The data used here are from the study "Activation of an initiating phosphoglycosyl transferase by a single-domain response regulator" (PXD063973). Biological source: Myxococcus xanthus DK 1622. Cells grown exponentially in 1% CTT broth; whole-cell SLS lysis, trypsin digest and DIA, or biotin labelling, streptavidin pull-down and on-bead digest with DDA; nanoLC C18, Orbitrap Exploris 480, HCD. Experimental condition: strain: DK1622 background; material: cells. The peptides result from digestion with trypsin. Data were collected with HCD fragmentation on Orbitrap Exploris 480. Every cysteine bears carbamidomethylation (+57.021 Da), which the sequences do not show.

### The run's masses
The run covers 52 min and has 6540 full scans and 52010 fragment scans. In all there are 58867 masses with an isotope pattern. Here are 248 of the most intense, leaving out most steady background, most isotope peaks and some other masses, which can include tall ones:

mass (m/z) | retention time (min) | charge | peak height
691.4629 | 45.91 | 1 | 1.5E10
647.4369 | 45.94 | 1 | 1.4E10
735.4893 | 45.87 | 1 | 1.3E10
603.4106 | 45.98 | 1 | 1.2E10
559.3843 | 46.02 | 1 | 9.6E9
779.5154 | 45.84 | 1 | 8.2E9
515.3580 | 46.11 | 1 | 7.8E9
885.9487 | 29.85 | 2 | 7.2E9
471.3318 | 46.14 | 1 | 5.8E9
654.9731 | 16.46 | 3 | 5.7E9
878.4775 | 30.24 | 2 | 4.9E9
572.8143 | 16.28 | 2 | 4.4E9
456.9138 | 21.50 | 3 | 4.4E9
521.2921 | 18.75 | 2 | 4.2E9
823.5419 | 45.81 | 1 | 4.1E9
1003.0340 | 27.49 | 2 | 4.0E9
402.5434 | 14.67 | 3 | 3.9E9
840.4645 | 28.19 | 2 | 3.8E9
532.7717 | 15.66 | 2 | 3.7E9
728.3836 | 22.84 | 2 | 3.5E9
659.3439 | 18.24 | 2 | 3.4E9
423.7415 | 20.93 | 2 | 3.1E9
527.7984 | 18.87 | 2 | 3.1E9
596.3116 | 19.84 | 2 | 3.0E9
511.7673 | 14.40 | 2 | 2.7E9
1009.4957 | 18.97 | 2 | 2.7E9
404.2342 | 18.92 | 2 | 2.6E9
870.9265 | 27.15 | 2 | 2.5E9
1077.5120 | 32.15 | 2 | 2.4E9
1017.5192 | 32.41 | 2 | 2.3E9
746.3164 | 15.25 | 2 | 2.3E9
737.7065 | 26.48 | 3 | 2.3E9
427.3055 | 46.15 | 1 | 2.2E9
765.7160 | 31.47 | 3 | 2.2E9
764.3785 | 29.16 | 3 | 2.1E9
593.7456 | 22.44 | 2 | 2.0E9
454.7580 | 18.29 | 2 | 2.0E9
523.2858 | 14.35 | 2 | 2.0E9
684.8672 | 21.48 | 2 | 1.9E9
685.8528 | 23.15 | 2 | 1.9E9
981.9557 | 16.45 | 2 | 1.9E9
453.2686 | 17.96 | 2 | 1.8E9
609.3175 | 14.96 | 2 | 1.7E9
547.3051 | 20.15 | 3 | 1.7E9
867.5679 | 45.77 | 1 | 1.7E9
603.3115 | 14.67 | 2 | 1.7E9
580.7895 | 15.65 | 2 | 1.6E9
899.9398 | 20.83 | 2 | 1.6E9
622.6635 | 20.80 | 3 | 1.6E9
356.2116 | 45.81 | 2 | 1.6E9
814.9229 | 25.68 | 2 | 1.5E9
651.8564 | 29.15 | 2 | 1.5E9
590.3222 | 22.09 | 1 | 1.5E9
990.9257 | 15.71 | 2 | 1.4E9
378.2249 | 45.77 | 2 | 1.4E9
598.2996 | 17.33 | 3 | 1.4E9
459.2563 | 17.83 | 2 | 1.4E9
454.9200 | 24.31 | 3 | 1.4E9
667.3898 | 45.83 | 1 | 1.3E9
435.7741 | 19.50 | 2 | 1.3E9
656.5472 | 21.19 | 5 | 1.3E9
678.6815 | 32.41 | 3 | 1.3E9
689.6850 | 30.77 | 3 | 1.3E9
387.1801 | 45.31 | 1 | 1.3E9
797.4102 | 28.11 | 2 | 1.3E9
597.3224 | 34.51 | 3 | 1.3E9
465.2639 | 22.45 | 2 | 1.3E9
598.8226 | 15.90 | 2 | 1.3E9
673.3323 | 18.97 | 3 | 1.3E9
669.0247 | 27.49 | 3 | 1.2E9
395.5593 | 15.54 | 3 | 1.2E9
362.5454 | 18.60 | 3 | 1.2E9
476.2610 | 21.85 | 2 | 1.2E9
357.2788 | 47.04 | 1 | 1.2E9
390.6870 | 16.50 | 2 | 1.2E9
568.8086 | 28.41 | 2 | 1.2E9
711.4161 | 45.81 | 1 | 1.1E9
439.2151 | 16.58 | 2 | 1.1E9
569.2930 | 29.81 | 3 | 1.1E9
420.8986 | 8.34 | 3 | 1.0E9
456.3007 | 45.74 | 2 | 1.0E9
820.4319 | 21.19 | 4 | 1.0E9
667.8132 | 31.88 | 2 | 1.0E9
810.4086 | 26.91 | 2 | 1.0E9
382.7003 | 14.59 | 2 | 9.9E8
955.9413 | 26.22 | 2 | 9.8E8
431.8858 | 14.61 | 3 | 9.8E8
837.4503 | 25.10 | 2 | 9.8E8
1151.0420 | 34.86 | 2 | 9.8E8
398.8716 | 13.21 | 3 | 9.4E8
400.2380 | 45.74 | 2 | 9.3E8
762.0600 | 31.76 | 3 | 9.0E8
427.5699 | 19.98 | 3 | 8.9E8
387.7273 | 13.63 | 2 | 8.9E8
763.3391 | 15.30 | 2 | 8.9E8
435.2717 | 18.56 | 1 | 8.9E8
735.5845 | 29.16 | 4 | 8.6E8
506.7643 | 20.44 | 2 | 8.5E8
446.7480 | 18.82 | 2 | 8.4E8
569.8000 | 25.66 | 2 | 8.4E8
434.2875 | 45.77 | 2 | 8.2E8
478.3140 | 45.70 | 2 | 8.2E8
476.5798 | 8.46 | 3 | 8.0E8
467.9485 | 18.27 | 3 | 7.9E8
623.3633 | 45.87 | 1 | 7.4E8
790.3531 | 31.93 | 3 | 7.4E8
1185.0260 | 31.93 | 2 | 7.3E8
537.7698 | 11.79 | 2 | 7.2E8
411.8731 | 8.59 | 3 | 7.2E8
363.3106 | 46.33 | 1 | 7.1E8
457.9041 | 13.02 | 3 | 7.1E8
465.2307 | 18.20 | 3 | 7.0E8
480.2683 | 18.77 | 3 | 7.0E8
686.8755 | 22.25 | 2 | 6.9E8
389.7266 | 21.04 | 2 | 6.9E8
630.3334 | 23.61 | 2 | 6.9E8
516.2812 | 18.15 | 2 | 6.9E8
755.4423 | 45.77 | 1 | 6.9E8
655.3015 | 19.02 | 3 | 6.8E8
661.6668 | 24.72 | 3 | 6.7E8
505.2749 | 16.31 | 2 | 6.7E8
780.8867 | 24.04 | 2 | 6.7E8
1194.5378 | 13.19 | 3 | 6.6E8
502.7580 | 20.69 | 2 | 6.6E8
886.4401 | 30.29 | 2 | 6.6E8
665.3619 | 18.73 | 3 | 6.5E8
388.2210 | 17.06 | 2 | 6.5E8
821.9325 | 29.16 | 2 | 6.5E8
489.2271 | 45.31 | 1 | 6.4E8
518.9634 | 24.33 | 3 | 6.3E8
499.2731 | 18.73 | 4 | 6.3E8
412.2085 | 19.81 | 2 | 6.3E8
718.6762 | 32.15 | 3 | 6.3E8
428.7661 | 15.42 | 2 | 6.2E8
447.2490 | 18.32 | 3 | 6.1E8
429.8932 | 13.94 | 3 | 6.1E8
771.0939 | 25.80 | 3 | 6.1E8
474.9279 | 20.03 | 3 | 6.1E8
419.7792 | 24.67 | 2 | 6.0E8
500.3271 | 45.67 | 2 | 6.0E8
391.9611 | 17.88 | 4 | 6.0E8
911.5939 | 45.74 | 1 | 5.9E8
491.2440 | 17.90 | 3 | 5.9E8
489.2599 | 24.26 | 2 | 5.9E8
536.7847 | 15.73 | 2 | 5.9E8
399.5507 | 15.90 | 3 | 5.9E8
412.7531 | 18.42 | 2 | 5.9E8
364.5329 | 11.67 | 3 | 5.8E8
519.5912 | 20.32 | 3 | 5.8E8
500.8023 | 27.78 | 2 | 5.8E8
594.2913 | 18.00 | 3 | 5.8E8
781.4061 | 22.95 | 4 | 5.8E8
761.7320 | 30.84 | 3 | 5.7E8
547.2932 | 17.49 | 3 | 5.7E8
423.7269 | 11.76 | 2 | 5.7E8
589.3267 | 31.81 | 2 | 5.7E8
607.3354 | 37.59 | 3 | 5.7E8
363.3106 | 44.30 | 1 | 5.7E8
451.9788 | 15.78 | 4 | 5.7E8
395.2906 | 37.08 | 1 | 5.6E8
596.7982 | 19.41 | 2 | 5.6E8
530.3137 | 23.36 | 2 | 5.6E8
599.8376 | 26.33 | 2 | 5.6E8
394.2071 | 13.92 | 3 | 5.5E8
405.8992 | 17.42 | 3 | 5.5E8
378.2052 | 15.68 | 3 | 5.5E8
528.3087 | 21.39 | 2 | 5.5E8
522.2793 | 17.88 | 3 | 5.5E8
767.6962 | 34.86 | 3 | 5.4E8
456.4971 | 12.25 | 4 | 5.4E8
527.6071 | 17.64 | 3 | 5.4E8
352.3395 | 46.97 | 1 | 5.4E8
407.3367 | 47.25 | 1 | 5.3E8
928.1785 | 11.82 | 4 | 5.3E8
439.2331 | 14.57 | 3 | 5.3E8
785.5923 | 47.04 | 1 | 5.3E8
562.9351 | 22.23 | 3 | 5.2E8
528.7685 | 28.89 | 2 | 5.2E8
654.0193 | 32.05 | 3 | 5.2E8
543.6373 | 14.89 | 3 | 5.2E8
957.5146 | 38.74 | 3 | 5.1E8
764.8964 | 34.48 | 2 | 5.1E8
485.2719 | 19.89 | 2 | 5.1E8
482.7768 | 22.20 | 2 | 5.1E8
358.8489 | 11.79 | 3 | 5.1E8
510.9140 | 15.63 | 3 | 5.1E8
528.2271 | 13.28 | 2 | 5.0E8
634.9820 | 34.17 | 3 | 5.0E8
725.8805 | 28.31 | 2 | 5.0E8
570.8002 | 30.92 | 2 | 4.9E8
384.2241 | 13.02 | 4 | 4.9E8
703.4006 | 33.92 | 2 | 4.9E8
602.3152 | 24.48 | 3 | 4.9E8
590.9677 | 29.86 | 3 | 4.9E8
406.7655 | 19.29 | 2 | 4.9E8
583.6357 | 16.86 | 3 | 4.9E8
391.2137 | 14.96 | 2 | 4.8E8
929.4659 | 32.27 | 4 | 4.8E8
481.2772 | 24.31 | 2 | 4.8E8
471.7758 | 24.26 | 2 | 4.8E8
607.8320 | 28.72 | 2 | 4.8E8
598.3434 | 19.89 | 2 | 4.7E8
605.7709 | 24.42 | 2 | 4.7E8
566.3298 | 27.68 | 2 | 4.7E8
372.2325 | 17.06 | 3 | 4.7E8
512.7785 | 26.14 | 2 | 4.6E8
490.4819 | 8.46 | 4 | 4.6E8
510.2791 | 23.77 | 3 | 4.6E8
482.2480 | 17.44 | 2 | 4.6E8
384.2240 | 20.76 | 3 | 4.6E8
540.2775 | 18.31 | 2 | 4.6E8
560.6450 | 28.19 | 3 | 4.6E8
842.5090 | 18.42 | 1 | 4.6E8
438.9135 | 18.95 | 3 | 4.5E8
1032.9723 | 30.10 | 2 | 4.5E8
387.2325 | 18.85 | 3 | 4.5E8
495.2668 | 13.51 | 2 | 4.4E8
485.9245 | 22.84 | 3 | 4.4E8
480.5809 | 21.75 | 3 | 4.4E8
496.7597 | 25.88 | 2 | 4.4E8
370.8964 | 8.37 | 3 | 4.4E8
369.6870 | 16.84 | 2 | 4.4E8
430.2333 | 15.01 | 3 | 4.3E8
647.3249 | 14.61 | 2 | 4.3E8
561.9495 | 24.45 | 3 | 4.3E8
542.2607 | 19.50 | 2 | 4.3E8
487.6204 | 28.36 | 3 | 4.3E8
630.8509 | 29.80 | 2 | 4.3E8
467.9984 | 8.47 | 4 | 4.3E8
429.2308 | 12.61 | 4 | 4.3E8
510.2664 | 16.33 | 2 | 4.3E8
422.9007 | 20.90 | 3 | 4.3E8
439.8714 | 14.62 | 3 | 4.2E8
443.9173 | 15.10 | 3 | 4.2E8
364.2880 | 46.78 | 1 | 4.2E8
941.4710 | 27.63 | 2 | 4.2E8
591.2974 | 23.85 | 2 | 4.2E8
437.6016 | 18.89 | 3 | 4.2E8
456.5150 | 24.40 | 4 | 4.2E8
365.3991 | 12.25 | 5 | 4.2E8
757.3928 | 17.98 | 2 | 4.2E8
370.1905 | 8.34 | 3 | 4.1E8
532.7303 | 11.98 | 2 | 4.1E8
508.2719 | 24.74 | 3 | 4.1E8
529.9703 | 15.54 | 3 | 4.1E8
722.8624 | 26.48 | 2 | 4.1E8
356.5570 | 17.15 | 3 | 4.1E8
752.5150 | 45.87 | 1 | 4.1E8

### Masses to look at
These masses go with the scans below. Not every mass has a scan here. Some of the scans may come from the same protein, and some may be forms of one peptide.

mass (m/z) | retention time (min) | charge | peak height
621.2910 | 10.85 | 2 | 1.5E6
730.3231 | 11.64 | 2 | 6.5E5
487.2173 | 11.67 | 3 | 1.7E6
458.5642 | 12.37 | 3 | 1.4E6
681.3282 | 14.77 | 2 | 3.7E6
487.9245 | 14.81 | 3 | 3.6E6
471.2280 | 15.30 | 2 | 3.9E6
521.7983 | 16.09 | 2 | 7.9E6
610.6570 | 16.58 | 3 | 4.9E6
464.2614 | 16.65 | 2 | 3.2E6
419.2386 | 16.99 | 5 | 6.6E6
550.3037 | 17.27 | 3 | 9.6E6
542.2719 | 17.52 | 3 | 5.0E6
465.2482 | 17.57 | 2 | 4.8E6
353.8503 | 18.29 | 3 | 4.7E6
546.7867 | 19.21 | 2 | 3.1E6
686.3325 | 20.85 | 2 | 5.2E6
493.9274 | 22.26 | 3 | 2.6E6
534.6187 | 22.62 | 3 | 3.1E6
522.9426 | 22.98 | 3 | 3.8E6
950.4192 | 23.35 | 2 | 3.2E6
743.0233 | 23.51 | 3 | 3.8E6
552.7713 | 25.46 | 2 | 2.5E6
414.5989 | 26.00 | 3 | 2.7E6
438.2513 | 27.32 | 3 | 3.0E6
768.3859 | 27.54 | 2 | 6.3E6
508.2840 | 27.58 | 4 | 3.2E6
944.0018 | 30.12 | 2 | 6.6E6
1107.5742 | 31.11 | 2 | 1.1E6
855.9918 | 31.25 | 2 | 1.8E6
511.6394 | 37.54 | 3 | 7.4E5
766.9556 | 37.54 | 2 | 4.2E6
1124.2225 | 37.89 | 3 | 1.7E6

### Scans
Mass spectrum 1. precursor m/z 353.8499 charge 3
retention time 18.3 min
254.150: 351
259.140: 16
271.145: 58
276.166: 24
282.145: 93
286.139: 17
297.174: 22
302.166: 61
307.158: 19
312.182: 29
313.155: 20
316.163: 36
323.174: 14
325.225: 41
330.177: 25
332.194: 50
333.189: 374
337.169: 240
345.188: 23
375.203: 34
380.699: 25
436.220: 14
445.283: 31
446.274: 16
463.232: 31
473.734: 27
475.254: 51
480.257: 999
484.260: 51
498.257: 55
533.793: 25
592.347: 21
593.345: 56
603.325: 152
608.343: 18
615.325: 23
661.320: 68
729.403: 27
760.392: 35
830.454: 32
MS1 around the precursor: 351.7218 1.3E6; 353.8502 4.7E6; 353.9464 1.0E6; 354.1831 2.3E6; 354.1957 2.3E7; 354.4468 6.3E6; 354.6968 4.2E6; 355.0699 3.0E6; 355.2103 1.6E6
ID: LGEVYWHR
Certainty: 0.90
Matched peaks:
- b3-H2O, 282.145
- y2, 312.182
- y5++, 380.699
- y6-H2O++, 436.220
- y7++, 473.734
- y3, 498.257
- y4, 661.320
- y5, 760.392
Probably co-isolated: AIYVHTHFLGGAK (4+, m/z 354.20): y4 332.194, y6 592.347, y7 729.403, y8 830.454

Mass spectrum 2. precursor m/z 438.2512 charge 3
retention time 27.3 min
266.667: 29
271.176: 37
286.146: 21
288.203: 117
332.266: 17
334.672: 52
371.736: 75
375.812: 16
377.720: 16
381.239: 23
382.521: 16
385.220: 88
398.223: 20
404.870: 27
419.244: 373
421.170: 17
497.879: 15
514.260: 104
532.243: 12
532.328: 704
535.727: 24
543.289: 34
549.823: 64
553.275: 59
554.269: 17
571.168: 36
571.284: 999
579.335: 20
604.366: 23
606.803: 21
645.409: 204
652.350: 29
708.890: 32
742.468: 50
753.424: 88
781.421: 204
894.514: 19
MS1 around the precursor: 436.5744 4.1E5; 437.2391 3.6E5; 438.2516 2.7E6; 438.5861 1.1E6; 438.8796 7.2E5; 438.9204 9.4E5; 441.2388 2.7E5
ID: RLDEGPILMLR
Certainty: 0.99
Matched peaks:
- y4++, 266.667
- y2-NH3, 271.176
- b5++, 286.146
- y2, 288.203
- b6++, 334.672
- y6++, 371.736
- b3, 385.220
- y3, 419.244
- b4, 514.260
- y4, 532.328
- a5, 543.289
- b5-H2O, 553.275
- b5, 571.284
- y5, 645.409
- y6, 742.468
- a7, 753.424
- b7, 781.421

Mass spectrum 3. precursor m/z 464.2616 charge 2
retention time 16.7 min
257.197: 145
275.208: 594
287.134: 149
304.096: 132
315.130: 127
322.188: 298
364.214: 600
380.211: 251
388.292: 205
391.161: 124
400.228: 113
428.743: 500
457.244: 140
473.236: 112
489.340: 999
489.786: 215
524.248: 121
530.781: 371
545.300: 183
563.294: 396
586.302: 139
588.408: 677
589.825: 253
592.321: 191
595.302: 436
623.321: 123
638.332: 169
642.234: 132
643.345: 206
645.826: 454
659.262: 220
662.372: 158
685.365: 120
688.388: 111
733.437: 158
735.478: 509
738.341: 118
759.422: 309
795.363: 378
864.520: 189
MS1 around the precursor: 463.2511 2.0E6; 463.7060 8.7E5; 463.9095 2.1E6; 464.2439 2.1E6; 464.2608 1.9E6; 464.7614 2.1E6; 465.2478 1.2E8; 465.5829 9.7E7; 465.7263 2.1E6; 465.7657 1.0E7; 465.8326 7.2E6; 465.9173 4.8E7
ID: APADIIAEK
Certainty: 0.90
Matched peaks:
- y7++, 380.211
- y8++, 428.743
- y6, 688.388
- y7, 759.422
Probably co-isolated: TNAENEFVTIKK (3+, m/z 465.25): y2 275.208, b3 287.134, y3 388.292, y4 489.340, y5 588.408, b6 659.262, y6 735.478, y7 864.520

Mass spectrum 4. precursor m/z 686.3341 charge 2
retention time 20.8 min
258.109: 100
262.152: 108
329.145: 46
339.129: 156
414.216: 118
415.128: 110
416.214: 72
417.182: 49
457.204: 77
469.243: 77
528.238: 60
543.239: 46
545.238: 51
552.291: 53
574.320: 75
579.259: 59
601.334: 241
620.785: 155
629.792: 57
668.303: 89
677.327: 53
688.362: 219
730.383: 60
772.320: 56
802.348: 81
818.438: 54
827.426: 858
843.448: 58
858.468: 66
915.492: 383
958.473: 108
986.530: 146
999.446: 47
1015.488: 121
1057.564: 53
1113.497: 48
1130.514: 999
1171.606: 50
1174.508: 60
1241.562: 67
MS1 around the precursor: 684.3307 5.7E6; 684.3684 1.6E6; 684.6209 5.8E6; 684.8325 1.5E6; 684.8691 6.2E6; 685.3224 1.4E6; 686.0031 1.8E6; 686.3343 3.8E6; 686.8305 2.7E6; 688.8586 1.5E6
ID: LQN[+0.9840]GMPEPLESR
Certainty: 0.99
Matched peaks:
- y2, 262.152
- y7++, 414.216
- b5, 545.238
- y5, 601.334
- y11-H2O++, 620.785
- y11++, 629.792
- parent-H2O++, 677.327
- y6, 730.383
- y7, 827.426
- y8, 958.473
- y9, 1015.488
- y10-NH3, 1113.497
- y10, 1130.514
- y11-NH3, 1241.562

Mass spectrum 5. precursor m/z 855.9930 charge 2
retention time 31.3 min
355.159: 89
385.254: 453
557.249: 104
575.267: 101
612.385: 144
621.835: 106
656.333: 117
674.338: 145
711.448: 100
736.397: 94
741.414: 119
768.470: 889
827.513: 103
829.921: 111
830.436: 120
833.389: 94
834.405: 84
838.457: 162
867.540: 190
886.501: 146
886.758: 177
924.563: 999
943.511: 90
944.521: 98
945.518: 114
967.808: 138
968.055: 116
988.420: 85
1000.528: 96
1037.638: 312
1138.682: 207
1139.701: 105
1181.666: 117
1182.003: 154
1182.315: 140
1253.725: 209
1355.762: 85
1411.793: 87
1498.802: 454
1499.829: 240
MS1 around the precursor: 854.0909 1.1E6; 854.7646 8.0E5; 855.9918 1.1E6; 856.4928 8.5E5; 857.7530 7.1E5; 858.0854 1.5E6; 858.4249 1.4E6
ID: VISGTDTLGVGVNIPIR
Certainty: 0.99
Matched peaks:
- y3, 385.254
- y5, 612.385
- b7-H2O, 656.333
- b7, 674.338
- y6, 711.448
- y15-NH3++, 741.414
- y7, 768.470
- y8, 867.540
- y9, 924.563
- b10, 943.511
- b10 isotope, 944.521
- b10 2nd isotope, 945.518
- b11, 1000.528
- y10, 1037.638
- y11, 1138.682
- y12, 1253.725
- y14, 1411.793
- y15, 1498.802

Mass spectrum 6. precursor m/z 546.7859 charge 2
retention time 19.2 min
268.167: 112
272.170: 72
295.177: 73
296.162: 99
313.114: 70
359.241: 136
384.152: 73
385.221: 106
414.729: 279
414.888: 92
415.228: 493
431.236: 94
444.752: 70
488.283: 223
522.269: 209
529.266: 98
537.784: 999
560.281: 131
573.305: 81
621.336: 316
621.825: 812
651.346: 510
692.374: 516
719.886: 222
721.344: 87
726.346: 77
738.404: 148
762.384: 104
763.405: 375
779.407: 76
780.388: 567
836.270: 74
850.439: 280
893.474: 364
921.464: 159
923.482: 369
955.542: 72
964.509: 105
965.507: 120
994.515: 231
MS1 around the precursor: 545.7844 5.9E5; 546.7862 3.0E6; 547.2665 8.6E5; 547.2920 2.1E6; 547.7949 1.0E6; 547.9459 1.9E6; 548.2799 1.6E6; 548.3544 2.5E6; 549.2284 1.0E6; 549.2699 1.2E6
ID: QAIEYEIAR
Certainty: 0.99
Matched peaks:
- b3-H2O, 295.177
- b3-NH3, 296.162
- y3, 359.241
- y4, 488.283
- parent-H2O++, 537.784
- y5, 651.346
- y6-H2O, 762.384
- y6, 780.388
- y7, 893.474
- y8, 964.509
- y8 isotope, 965.507

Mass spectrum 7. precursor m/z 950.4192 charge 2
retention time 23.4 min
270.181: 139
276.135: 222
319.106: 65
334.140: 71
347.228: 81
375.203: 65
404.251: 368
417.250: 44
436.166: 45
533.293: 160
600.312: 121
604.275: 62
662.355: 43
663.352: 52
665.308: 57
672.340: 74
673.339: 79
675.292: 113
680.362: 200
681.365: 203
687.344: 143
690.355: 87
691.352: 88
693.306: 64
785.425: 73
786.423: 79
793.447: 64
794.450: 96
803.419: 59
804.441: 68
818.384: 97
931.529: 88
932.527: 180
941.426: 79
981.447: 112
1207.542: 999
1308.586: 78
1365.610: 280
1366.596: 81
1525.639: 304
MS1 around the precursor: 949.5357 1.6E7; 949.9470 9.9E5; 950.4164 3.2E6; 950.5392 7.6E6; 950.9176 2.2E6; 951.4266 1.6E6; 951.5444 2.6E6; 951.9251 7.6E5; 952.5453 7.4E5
ID: AGFVCGTPEYMSPEQAR
Certainty: 0.99
Matched peaks:
- b3, 276.135
- internal CGT, 319.106
- b4, 375.203
- y5, 600.312
- y10++, 604.275
- a7, 665.308
- b7-H2O, 675.292
- y6, 687.344
- b7, 693.306
- y7, 818.384
- parent-H2O++, 941.426
- y8, 981.447
- y10, 1207.542
- y11, 1308.586
- y12, 1365.610
- y13, 1525.639

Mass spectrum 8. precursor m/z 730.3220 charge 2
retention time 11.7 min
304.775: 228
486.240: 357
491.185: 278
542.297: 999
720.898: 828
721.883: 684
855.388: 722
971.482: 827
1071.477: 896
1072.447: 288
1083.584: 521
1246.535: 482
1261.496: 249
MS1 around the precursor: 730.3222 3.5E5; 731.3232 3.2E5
ID: NVDCPTSYGPGHR
Certainty: 0.60
Other contenders: none of these - 0.40
Matched peaks:
- y9++, 486.240
- y9, 971.482
- y11, 1246.535

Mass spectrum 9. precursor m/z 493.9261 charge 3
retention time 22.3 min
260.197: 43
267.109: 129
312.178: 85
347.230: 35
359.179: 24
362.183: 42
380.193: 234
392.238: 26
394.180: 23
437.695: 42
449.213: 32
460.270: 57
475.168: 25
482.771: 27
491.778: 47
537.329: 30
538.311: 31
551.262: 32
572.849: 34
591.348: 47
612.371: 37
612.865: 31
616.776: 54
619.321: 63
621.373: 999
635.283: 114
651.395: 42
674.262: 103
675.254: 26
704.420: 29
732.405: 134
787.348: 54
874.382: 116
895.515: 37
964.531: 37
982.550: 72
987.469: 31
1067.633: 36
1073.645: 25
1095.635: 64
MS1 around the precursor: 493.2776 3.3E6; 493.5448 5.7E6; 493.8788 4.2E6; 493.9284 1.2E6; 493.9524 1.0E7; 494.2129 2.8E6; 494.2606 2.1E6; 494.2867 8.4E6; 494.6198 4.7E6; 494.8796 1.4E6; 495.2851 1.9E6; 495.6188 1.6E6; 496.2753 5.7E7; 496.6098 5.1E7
ID: YRVEALIGEGGMGK
Certainty: 0.90
Matched peaks:
- y5, 449.213
- b5, 619.321
- y7, 635.283
- b6, 732.405

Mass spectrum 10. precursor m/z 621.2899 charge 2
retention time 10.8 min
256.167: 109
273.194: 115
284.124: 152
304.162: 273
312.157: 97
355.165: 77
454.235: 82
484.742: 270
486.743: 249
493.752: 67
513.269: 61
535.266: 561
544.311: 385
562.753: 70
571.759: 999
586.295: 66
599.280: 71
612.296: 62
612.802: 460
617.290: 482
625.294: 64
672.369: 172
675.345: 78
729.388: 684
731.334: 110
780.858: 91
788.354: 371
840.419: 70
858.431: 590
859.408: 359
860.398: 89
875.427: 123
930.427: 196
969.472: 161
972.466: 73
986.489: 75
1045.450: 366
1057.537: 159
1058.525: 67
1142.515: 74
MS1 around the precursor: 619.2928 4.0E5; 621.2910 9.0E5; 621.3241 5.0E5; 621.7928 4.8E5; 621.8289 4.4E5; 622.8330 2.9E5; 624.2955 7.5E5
ID: VPDAAGNPTDER
Certainty: 0.99
Matched peaks:
- internal PDA, 284.124
- y2, 304.162
- b3, 312.157
- b5, 454.235
- y11-H2O++, 562.753
- y11++, 571.759
- y5-H2O, 599.280
- y5, 617.290
- b7, 625.294
- y6, 731.334
- y7, 788.354
- y9, 930.427
- y10, 1045.450
- y11, 1142.515
Probably co-isolated: ALAQEGGAPASAAK (2+, m/z 621.32): b3 256.167, b5 513.269, y6 544.311, y8 672.369, y9 729.388, y10 858.431, y11 986.489

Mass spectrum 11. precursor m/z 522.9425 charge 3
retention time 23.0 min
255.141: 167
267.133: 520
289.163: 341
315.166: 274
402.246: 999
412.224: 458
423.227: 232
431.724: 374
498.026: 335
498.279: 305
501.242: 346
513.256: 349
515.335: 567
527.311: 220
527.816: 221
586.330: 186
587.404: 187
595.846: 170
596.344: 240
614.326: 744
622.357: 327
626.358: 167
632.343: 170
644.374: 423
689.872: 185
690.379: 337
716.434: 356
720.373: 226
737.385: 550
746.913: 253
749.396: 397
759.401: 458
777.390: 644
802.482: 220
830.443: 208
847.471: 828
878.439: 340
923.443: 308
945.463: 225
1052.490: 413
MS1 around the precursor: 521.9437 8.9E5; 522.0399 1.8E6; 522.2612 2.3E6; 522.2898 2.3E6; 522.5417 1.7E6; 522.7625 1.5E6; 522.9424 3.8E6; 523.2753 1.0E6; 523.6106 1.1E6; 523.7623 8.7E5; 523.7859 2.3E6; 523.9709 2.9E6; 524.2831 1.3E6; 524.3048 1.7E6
ID: KGEPPLDADEILNR
Certainty: 0.99
Matched peaks:
- b5++, 255.141
- y2, 289.163
- b3, 315.166
- y3, 402.246
- b4, 412.224
- internal PPLD, 423.227
- y4, 515.335
- b6, 622.357
- y5-H2O, 626.358
- y5, 644.374
- b7, 737.385
- y6, 759.401
- y7, 830.443
- b9, 923.443
- y8, 945.463
- b10, 1052.490

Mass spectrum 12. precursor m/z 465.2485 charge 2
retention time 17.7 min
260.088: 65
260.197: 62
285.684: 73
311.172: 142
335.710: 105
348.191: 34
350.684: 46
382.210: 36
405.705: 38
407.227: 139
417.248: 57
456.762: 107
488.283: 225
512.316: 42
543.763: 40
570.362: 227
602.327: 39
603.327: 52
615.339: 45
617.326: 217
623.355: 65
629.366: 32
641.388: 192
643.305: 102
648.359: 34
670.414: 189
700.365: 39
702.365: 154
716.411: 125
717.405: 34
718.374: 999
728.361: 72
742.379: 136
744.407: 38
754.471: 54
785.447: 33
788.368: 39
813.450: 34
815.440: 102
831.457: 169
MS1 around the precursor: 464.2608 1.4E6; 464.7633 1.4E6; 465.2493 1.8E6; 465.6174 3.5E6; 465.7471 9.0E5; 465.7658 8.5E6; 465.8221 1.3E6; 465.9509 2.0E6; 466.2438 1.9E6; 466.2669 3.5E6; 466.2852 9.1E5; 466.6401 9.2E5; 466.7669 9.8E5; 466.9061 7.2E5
ID: SGDPELALK
Certainty: 0.90
Matched peaks:
- b3, 260.088
- y2, 260.197
- y6++, 335.710
- y6, 670.414
- y7, 785.447
Probably co-isolated: VLTEALER (2+, m/z 465.77): y3 417.248, y4 488.283, y5 617.326, y6 718.374, y7 831.457

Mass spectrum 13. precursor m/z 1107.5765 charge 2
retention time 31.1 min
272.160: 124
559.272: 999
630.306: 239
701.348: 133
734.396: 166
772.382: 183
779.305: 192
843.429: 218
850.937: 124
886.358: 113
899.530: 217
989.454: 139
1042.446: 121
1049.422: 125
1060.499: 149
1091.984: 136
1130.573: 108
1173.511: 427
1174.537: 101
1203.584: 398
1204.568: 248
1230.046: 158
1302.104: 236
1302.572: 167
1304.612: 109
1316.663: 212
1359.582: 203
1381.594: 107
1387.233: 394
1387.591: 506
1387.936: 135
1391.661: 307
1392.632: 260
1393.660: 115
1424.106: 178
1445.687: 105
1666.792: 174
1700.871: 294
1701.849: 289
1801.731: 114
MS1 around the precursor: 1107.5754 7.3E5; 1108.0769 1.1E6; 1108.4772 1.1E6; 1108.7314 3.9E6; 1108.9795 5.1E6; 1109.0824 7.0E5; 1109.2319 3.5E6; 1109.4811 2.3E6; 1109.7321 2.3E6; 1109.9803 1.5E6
ID: LAVTEPLVSTPGAEN[+0.9840]GNAGFLR
Certainty: 0.55
Other contenders: none of these - 0.45
Matched peaks:
- y7, 734.396
- y17++, 850.937
- y12, 1203.584
- y14, 1391.661
- y17, 1700.871

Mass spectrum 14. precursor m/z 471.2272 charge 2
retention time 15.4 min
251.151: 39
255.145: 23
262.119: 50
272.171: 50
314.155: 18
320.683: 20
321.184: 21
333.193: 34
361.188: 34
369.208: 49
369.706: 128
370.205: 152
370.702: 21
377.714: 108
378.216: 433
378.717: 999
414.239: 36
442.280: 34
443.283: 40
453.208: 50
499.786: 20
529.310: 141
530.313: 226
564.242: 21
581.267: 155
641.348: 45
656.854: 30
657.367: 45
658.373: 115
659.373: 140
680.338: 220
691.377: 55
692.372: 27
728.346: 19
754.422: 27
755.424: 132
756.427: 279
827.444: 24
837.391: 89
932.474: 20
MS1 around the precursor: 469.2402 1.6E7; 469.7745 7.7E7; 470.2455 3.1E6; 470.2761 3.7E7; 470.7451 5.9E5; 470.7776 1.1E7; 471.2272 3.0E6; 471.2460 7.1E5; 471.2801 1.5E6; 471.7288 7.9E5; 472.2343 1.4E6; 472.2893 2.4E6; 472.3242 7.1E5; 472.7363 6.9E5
ID: NFVQYDR
Certainty: 0.90
Matched peaks:
- b2, 262.119
- a3, 333.193
- b3, 361.188
- y3, 453.208
- y4-NH3, 564.242
- y4, 581.267
- y5, 680.338
Probably co-isolated: LAPQSGLPR (2+, m/z 469.77): y2 272.171, y4 442.280, y5 529.310, y6 657.367, y7 754.422

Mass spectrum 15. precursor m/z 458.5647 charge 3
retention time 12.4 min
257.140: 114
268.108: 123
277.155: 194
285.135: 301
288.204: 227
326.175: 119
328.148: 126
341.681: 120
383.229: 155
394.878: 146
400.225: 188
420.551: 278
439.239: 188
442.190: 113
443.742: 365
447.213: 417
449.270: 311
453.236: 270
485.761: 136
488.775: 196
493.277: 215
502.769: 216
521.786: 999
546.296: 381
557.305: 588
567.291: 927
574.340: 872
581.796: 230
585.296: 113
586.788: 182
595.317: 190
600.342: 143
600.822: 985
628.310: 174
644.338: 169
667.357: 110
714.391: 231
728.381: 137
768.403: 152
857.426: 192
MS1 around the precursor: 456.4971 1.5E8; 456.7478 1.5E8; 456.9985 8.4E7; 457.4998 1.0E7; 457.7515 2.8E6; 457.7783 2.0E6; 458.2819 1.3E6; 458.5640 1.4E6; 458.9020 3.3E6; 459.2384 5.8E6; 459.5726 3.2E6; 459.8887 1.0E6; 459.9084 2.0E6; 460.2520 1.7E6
ID: NPADRPASAEAFK
Certainty: 0.60
Other contenders: none of these - 0.40
Matched peaks:
- y2-NH3, 277.155
- y12+++, 420.551
- y11++, 581.796

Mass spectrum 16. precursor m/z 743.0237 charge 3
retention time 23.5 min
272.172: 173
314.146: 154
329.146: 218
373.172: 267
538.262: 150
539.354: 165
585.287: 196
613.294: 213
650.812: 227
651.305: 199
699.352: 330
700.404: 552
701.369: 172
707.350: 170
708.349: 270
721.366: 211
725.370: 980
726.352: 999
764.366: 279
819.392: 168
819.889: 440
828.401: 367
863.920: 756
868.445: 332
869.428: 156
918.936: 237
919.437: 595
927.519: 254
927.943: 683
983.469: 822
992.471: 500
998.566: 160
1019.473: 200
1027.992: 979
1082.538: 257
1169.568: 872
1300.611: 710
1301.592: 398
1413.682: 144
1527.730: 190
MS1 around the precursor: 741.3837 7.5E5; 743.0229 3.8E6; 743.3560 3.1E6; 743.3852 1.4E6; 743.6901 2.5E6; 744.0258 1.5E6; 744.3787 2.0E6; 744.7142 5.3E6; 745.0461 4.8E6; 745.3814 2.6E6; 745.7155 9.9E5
ID: TAAEQAQNLMSVDFSTKEEK
Certainty: 0.99
Matched peaks:
- internal AQN, 314.146
- internal AEQ, 329.146
- b4, 373.172
- y10++, 585.287
- y11++, 650.812
- y12++, 707.350
- y6, 721.366
- y13++, 764.366
- y14-H2O++, 819.392
- y14-NH3++, 819.889
- y14++, 828.401
- y15++, 863.920
- y7, 868.445
- y16-H2O++, 918.936
- y16-NH3++, 919.437
- y16++, 927.943
- y8, 983.469
- y17++, 992.471
- y18-NH3++, 1019.473
- y18++, 1027.992
- y9, 1082.538
- y10, 1169.568
- y11, 1300.611
- y12, 1413.682
- y13, 1527.730

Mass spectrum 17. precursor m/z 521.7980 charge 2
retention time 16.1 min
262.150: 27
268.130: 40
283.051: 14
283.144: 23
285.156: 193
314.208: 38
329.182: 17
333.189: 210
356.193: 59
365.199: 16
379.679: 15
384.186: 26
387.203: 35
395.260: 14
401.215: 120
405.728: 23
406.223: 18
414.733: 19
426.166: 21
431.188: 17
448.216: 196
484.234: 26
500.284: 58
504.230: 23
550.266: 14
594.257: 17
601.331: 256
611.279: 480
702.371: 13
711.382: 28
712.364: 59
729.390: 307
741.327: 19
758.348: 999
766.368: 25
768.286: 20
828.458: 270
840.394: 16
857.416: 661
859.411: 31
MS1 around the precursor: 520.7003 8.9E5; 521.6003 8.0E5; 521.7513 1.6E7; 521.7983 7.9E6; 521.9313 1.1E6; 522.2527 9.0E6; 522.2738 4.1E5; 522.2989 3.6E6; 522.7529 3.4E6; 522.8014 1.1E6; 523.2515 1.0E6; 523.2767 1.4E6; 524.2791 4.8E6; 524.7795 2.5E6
ID: TLVQTVPER
Certainty: 0.99
Matched peaks:
- b3, 314.208
- internal VQT, 329.182
- y6-H2O++, 356.193
- y6++, 365.199
- y3-NH3, 384.186
- y3, 401.215
- y7-H2O++, 405.728
- y7-NH3++, 406.223
- y7++, 414.733
- y4, 500.284
- y5, 601.331
- y6-H2O, 711.382
- y6-NH3, 712.364
- y6, 729.390
- y7, 828.458

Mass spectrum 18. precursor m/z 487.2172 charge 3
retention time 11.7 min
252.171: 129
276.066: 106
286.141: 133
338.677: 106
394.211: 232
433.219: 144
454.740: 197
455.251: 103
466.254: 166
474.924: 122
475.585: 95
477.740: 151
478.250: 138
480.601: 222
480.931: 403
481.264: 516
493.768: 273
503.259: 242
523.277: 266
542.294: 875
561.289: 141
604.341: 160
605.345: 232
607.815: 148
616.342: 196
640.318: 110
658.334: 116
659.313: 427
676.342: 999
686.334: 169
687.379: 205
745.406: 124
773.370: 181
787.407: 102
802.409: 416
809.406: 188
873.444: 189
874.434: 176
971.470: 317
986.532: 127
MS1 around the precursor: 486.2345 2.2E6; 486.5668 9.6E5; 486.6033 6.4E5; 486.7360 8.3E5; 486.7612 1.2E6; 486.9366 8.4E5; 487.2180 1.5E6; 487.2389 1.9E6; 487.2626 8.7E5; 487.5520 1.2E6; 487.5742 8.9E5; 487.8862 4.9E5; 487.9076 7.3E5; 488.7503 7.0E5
ID: NVDCPTSYGPGHR
Certainty: 0.90
Matched peaks:
- y4, 466.254
- y5, 523.277
- y6, 686.334
- y7, 773.370
- y8, 874.434
- y9, 971.470
Probably co-isolated: VADAIEAQR (2+, m/z 486.76): b3 286.141, y4 503.259, y5 616.342, y6 687.379, y7 802.409, y8 873.444

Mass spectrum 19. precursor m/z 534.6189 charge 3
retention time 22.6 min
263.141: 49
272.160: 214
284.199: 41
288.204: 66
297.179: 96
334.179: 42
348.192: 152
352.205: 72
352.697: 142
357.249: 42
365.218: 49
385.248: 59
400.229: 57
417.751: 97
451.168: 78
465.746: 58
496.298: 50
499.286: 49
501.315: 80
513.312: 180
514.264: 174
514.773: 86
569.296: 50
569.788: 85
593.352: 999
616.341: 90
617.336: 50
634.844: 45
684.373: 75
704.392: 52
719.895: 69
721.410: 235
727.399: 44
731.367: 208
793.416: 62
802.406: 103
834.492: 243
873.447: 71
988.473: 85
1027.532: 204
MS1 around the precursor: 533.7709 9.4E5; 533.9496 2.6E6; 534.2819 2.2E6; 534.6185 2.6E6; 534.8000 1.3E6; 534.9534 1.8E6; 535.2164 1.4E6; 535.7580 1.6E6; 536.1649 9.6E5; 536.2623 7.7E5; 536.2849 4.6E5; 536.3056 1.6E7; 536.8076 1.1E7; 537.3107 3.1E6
ID: YAVLQPHYNLVER
Certainty: 0.99
Matched peaks:
- b3, 334.179
- y7++, 465.746
- y4-NH3, 499.286
- y8++, 514.264
- y9-H2O++, 569.296
- y9-NH3++, 569.788
- y10++, 634.844
- y11++, 684.373
- y12++, 719.895
- y6, 793.416
- y8, 1027.532
Probably co-isolated: VLATQVDAADDNVLR (3+, m/z 533.95): b3 284.199, y2 288.204, b4 385.248, y4 501.315, y5 616.341, b7 727.399, y6 731.367, y7 802.406, y8 873.447, y9 988.473

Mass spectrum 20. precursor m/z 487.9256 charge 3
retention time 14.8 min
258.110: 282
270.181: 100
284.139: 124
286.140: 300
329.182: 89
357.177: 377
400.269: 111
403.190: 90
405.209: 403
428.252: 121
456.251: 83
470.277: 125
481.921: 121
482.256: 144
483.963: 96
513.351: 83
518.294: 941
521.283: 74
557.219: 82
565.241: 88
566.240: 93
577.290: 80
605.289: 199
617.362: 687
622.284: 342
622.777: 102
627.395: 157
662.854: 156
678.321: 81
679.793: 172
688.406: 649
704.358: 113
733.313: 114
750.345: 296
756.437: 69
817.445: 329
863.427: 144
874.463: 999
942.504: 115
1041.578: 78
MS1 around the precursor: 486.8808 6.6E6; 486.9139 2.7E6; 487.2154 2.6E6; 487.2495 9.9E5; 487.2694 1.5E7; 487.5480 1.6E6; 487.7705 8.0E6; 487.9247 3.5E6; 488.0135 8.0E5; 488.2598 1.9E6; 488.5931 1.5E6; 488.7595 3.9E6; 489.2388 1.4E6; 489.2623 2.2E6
ID: HPWVGEENIRPK
Certainty: 0.90
Matched peaks:
- y3, 400.269
- b3-H2O, 403.190
- parent-H2O+++, 481.921
- parent-NH3+++, 482.256
- y4, 513.351
- y9++, 521.283
- b5, 577.290
- y5, 627.395
- y11++, 662.854
- y6, 756.437
- y8, 942.504
- y9, 1041.578
Probably co-isolated: VGEAVITER (2+, m/z 487.27): b3 286.140, b4 357.177, y3 405.209, y4 518.294, y5 617.362, y6 688.406, y7 817.445, y8 874.463

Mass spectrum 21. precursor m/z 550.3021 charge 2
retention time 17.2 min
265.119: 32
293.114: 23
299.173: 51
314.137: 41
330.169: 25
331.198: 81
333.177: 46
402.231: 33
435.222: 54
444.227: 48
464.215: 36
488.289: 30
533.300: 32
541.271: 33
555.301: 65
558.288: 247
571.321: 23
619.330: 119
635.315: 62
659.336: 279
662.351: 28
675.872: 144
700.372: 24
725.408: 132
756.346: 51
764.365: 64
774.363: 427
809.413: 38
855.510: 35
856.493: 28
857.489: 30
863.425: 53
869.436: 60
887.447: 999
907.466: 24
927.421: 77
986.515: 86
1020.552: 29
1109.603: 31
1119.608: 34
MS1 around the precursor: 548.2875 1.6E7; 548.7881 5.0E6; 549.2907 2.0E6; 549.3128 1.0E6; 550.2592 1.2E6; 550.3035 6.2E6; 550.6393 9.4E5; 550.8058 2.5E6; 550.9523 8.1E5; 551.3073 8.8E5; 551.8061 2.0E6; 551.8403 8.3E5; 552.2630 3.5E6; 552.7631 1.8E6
ID: LVIDTPQGEK
Certainty: 0.99
Matched peaks:
- internal DTP, 314.137
- y6++, 330.169
- y3, 333.177
- y8-H2O++, 435.222
- y8++, 444.227
- y5, 558.288
- y6, 659.336
- y7-H2O, 756.346
- y7, 774.363
- y8-H2O, 869.436
- y8, 887.447
- y9, 986.515

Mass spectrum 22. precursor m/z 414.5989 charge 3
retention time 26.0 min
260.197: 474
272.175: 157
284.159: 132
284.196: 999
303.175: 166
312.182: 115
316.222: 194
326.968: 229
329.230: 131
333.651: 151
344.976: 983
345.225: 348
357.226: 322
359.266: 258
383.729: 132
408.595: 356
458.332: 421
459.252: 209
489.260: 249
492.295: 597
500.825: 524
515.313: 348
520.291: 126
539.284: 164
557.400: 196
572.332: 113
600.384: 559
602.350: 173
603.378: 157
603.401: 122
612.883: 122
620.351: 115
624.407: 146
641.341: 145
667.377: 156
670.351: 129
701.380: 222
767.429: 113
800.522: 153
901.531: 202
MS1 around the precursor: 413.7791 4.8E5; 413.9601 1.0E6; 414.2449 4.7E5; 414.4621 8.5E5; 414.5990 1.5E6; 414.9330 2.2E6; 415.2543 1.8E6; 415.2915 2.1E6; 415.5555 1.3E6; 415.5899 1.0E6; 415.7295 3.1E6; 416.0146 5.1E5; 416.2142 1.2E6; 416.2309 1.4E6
ID: QLSLDKVVVLK
Certainty: 0.99
Matched peaks:
- y2, 260.197
- y3, 359.266
- b7-H2O++, 383.729
- parent-H2O+++, 408.595
- y4, 458.332
- y9++, 500.825
- b5-H2O, 539.284
- y5, 557.400
- b6-H2O, 667.377
- b7-NH3, 767.429
- y7, 800.522
Probably co-isolated: TLKPLAQFGLR (3+, m/z 415.26): y3 345.225, y4 492.295, y5 620.351, b6 624.407

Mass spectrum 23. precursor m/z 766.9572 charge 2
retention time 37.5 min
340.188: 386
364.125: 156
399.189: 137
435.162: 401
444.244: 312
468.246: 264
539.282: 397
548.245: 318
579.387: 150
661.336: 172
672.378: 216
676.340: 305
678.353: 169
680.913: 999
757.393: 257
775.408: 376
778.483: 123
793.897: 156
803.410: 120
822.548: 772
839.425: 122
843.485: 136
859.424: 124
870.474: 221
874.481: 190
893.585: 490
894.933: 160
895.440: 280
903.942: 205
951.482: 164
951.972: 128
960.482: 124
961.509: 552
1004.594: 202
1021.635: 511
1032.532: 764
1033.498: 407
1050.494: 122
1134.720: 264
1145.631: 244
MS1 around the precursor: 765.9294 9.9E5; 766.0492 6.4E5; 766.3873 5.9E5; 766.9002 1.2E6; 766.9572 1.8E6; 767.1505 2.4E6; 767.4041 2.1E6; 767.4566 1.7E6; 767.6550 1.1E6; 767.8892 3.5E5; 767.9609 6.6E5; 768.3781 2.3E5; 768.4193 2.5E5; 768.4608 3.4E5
ID: ATPEIQAPLAALLPK
Certainty: 0.90
Matched peaks:
- internal PEI, 340.188
- b4, 399.189
- internal PEIQ, 468.246
- internal PLAALL, 579.387
- y13++, 680.913
- y8, 822.548
- y9, 893.585
- y10, 1021.635
- y11, 1134.720
Probably co-isolated: QHDALLGAEDPKLSEMALLASVVHTYQK (4+, m/z 766.90): y4 539.282, y5 676.340, b6 678.353, y6 775.408, y7 874.481, y8 961.509, y10 1145.631

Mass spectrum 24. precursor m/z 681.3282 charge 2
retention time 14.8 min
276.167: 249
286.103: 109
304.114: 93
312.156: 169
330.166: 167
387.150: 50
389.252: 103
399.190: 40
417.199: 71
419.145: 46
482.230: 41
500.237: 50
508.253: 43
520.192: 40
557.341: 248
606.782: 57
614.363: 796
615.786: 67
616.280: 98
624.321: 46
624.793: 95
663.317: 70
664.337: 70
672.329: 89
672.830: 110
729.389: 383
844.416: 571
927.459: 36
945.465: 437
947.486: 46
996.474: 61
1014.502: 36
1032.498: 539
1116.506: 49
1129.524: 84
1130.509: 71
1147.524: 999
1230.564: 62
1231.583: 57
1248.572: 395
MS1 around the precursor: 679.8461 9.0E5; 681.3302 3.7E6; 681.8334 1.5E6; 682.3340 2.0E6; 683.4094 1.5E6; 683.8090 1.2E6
ID: ITDSTDDGPALTR
Certainty: 0.99
Matched peaks:
- y2, 276.167
- internal TDS-H2O, 286.103
- internal TDS, 304.114
- b3-H2O, 312.156
- b3, 330.166
- y3, 389.252
- b4-H2O, 399.190
- b4, 417.199
- internal DSTD, 419.145
- b5-H2O, 500.237
- y5, 557.341
- y6, 614.363
- y12-H2O++, 615.786
- y12-NH3++, 616.280
- y12++, 624.793
- parent-H2O++, 672.329
- parent-H2O++ isotope, 672.830
- y7, 729.389
- y8, 844.416
- y9-H2O, 927.459
- y9, 945.465
- y10, 1032.498
- y11-H2O, 1129.524
- y11, 1147.524
- y12-H2O, 1230.564
- y12, 1248.572

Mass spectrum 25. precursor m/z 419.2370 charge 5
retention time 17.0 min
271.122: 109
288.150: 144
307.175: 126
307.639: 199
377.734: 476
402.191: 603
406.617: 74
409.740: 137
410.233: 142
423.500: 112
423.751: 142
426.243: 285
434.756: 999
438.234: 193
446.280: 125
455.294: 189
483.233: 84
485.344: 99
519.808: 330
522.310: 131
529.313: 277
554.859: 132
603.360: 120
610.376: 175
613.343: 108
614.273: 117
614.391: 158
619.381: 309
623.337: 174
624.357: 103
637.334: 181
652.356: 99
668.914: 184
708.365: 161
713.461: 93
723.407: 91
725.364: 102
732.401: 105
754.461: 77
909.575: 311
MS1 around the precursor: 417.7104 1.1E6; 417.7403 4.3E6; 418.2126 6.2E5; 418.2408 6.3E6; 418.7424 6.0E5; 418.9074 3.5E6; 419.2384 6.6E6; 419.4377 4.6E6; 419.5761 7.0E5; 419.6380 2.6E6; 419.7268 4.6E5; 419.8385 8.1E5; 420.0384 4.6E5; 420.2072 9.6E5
ID: MRNPDAAVEAKPVVELKPK
Certainty: 0.99
Matched peaks:
- b2-NH3, 271.122
- b2, 288.150
- b5++, 307.639
- b3, 402.191
- y12+++, 446.280
- y8++, 455.294
- internal RNPD, 483.233
- y4, 485.344
- y10++, 554.859
- y11-H2O++, 610.376
- b5, 614.273
- y5, 614.391
- y11++, 619.381
- y12++, 668.914
- y6, 713.461
- y8, 909.575

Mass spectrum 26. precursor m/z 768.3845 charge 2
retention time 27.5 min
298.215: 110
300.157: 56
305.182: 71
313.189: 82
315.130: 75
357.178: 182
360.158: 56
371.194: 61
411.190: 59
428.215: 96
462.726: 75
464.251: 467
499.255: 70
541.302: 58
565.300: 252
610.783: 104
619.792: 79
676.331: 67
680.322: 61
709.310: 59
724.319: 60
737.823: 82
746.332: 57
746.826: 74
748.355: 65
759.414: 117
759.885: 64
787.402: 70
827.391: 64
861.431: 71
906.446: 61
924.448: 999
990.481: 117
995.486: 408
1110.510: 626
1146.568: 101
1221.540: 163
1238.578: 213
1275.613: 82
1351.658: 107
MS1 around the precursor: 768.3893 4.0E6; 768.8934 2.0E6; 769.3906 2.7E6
ID: LALQDAPFDTPYGK
Certainty: 0.90
Matched peaks:
- b3, 298.215
- internal ALQ, 313.189
- internal QDA, 315.130
- internal LQD, 357.178
- internal PFD, 360.158
- internal ALQD, 428.215
- y8++, 462.726
- y4, 464.251
- b5, 541.302
- y5, 565.300
- y11-H2O++, 610.783
- y11++, 619.792
- y12++, 676.331
- y6, 680.322
- parent-NH3++, 759.885
- y7, 827.391
- y8-H2O, 906.446
- y8, 924.448
- y9, 995.486
- y10, 1110.510
- y11-NH3, 1221.540
- y11, 1238.578
- y12, 1351.658

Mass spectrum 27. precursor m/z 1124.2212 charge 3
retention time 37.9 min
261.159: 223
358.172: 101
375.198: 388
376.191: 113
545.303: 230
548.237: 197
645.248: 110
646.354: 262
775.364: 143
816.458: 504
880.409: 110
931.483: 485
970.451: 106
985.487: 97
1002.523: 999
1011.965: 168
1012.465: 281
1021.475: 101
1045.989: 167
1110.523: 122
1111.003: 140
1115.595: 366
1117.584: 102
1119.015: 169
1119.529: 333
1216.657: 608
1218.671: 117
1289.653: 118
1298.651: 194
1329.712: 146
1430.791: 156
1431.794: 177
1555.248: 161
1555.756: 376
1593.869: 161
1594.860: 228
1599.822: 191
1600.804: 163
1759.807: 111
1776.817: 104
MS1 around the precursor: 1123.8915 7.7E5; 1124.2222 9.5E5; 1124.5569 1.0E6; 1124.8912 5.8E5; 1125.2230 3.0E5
ID: unassigned
Seems to contain ions of: FLDGDNIETQYHETIYTLTIADGLTGINNK (3+, m/z 1123.89): b2 261.159, y3 375.198, y5 545.303, b5 548.237, y6 646.354, b7 775.364, y8 816.458, y9 931.483, y10 1002.523, y12 1216.657, y14 1430.791, b15 1776.817

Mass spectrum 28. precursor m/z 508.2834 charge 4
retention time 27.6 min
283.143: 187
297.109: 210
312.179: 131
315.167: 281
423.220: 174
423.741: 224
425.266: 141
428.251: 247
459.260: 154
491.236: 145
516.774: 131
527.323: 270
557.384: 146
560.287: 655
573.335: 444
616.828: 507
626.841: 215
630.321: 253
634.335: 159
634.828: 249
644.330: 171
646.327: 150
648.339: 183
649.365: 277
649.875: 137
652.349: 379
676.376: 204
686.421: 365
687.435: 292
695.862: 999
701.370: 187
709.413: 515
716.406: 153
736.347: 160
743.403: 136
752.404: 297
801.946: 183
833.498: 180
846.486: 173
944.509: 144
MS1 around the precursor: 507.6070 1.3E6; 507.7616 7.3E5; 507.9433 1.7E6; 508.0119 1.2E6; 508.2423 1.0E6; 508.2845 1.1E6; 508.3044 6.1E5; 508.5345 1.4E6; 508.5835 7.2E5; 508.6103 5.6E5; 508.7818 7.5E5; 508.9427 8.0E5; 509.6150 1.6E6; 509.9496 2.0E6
ID: IVSQVLSALSDAHGAGVIHR
Certainty: 0.99
Matched peaks:
- y2, 312.179
- internal VSQ, 315.167
- y8++, 423.741
- y3, 425.266
- b4, 428.251
- y9++, 459.260
- y10++, 516.774
- b5, 527.323
- y11++, 560.287
- y12++, 616.828
- y13++, 652.349
- y14++, 695.862
- y7, 709.413
- y15-H2O++, 743.403
- y15++, 752.404
- y16++, 801.946
- y8, 846.486

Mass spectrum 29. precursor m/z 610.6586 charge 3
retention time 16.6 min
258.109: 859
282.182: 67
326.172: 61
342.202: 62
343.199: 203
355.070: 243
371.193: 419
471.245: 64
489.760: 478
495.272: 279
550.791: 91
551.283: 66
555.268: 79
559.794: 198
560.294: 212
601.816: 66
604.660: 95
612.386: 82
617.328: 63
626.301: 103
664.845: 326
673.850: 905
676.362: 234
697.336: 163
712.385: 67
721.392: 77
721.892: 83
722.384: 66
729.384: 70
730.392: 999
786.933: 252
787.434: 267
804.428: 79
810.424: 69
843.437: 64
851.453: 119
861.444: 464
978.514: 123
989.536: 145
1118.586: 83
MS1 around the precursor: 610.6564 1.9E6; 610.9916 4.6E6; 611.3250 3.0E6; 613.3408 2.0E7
ID: GAEIIEVEKGQGGSGATVK
Certainty: 0.99
Matched peaks:
- b3, 258.109
- internal IEV, 342.202
- a4, 343.199
- b4, 371.193
- internal IEVE, 471.245
- y11++, 495.272
- y12-H2O++, 550.791
- y12-NH3++, 551.283
- y12++, 559.794
- y12++ isotope, 560.294
- parent-H2O+++, 604.660
- y14-H2O++, 664.845
- y14++, 673.850
- y8, 676.362
- b7, 712.385
- y15-H2O++, 721.392
- y15-H2O++ isotope, 721.892
- y15++, 730.392
- y16++, 786.933
- y16++ isotope, 787.434
- y9, 804.428
- y10-H2O, 843.437
- y17++, 851.453
- y10, 861.444
- y11, 989.536
- y12, 1118.586

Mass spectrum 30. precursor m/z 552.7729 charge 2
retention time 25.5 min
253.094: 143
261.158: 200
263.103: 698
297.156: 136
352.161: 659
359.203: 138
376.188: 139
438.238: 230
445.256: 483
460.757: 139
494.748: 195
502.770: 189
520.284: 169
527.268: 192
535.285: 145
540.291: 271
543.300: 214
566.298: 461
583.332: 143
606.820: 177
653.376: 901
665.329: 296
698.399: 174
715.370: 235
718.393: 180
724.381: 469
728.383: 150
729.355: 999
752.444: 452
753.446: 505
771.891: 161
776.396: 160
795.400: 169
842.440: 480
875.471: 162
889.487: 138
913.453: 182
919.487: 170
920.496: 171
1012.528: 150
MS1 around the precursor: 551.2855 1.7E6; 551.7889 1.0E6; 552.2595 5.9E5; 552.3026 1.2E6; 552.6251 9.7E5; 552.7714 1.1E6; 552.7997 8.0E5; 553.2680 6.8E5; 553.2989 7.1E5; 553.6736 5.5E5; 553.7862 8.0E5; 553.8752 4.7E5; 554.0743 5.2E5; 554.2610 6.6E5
ID: DFIYGTFNK
Certainty: 0.99
Matched peaks:
- y2, 261.158
- b2, 263.103
- b3, 376.188
- y5, 566.298
- y6, 729.355
- y7, 842.440

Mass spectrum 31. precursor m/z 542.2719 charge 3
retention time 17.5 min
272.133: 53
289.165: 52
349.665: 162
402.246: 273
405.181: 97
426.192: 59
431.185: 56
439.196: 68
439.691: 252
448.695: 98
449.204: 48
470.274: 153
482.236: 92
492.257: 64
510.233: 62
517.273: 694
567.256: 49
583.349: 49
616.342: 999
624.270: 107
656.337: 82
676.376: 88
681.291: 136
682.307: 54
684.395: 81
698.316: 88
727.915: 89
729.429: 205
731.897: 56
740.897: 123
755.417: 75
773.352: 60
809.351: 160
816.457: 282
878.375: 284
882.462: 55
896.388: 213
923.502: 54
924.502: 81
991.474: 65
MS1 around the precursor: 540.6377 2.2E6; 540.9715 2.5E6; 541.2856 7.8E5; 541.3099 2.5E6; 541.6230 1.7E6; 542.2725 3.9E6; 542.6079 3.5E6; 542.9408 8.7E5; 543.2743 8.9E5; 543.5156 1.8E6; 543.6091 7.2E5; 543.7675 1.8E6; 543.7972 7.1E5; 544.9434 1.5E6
ID: SVHDAGGGQSLVDLNR
Certainty: 0.99
Matched peaks:
- y2-NH3, 272.133
- y2, 289.165
- y3, 402.246
- b9++, 405.181
- b4, 439.196
- b10-H2O++, 439.691
- b10++, 448.695
- a5, 482.236
- y9-H2O++, 492.257
- b5, 510.233
- y4, 517.273
- b6, 567.256
- y5, 616.342
- b7, 624.270
- b8, 681.291
- y6, 729.429
- b9, 809.351
- y7, 816.457
- b10-H2O, 878.375
- b10, 896.388
- b11-H2O, 991.474

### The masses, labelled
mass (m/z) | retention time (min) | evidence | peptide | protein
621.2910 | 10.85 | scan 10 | VPDAAGNPTDER | Lipoprotein (Q1D5A1)
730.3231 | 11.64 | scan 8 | NVDCPTSYGPGHR (uncertain) | Lipoprotein (Q1D5A1), if the peptide is right
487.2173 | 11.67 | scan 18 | NVDCPTSYGPGHR | Lipoprotein (Q1D5A1)
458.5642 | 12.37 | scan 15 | NPADRPASAEAFK (uncertain) | pkn3, if the peptide is right
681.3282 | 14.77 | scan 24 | ITDSTDDGPALTR | pkn3
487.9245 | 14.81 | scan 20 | HPWVGEENIRPK | DEAD/DEAH box helicase (Q1D3N2)
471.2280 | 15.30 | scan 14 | NFVQYDR | DEAD/DEAH box helicase (Q1D3N2)
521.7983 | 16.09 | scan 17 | TLVQTVPER | DEAD/DEAH box helicase (Q1D3N2)
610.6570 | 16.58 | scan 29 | GAEIIEVEKGQGGSGATVK | DEAD/DEAH box helicase (Q1D3N2)
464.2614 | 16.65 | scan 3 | APADIIAEK | gatB
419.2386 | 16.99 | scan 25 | MRNPDAAVEAKPVVELKPK | DEAD/DEAH box helicase (Q1D3N2)
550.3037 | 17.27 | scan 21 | LVIDTPQGEK | gatB
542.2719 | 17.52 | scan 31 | SVHDAGGGQSLVDLNR | gatB
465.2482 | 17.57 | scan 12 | SGDPELALK | pkn3
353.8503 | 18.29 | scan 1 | LGEVYWHR | pkn3
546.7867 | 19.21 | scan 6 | QAIEYEIAR | gatB
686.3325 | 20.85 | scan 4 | LQN[+0.9840]GMPEPLESR | DEAD/DEAH box helicase (Q1D3N2)
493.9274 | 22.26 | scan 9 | YRVEALIGEGGMGK | pkn3
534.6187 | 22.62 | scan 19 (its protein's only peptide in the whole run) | YAVLQPHYNLVER | Oxidoreductase, aldo/keto reductase family (Q1DFB1) (rests on one peptide)
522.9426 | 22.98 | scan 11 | KGEPPLDADEILNR | DEAD/DEAH box helicase (Q1D3N2)
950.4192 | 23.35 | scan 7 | AGFVCGTPEYMSPEQAR | pkn3
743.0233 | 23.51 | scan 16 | TAAEQAQNLMSVDFSTKEEK | DEAD/DEAH box helicase (Q1D3N2)
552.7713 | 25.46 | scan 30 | DFIYGTFNK | DEAD/DEAH box helicase (Q1D3N2)
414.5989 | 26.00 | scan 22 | QLSLDKVVVLK | pkn3
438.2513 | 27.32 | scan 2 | RLDEGPILMLR | DEAD/DEAH box helicase (Q1D3N2)
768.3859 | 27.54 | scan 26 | LALQDAPFDTPYGK | DEAD/DEAH box helicase (Q1D3N2)
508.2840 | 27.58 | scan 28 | IVSQVLSALSDAHGAGVIHR | pkn3
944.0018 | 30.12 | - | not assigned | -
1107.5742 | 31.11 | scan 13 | LAVTEPLVSTPGAEN[+0.9840]GNAGFLR (uncertain) | Lipoprotein (Q1D5A1), if the peptide is right
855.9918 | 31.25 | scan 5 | VISGTDTLGVGVNIPIR | DEAD/DEAH box helicase (Q1D3N2)
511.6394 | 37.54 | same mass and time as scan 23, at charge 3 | ATPEIQAPLAALLPK | DEAD/DEAH box helicase (Q1D3N2)
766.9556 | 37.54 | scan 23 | ATPEIQAPLAALLPK | DEAD/DEAH box helicase (Q1D3N2)
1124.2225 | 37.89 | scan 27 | not assigned | -

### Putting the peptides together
- Scans 1, 7, 9, 12, 22, 24 and 28: 7 peptides of Serine/threonine-protein kinase pkn3 (pkn3, Q9XBQ0). These scans cover residues 18-31, 37-47, 122-141, 170-199 and 489-505 of its 547 residues. Scan 15 may belong here too.
- Scans 2, 4, 5, 11, 14, 16, 17, 20, 23, 25, 26, 29 and 30: 13 peptides of DEAD/DEAH box helicase (MXAN_4573, Q1D3N2). These scans cover residues 2-30, 250-269, 274-287, 323-339, 414-420, 426-437, 494-512, 604-612, 617-628, 667-675, 706-724 and 835-845 of its 849 residues.
- Scans 3, 6, 21 and 31: 4 peptides of Aspartyl/glutamyl-tRNA(Asn/Gln) amidotransferase subunit B (gatB, Q1DCA2). These scans cover residues 108-117, 133-148, 227-235 and 404-412 of its 479 residues.
- Scans 10 and 18: 2 peptides of Lipoprotein (MXAN_3992, Q1D5A1). These scans cover residues 143-154 and 306-318 of its 426 residues. Scans 8 and 13 may belong here too.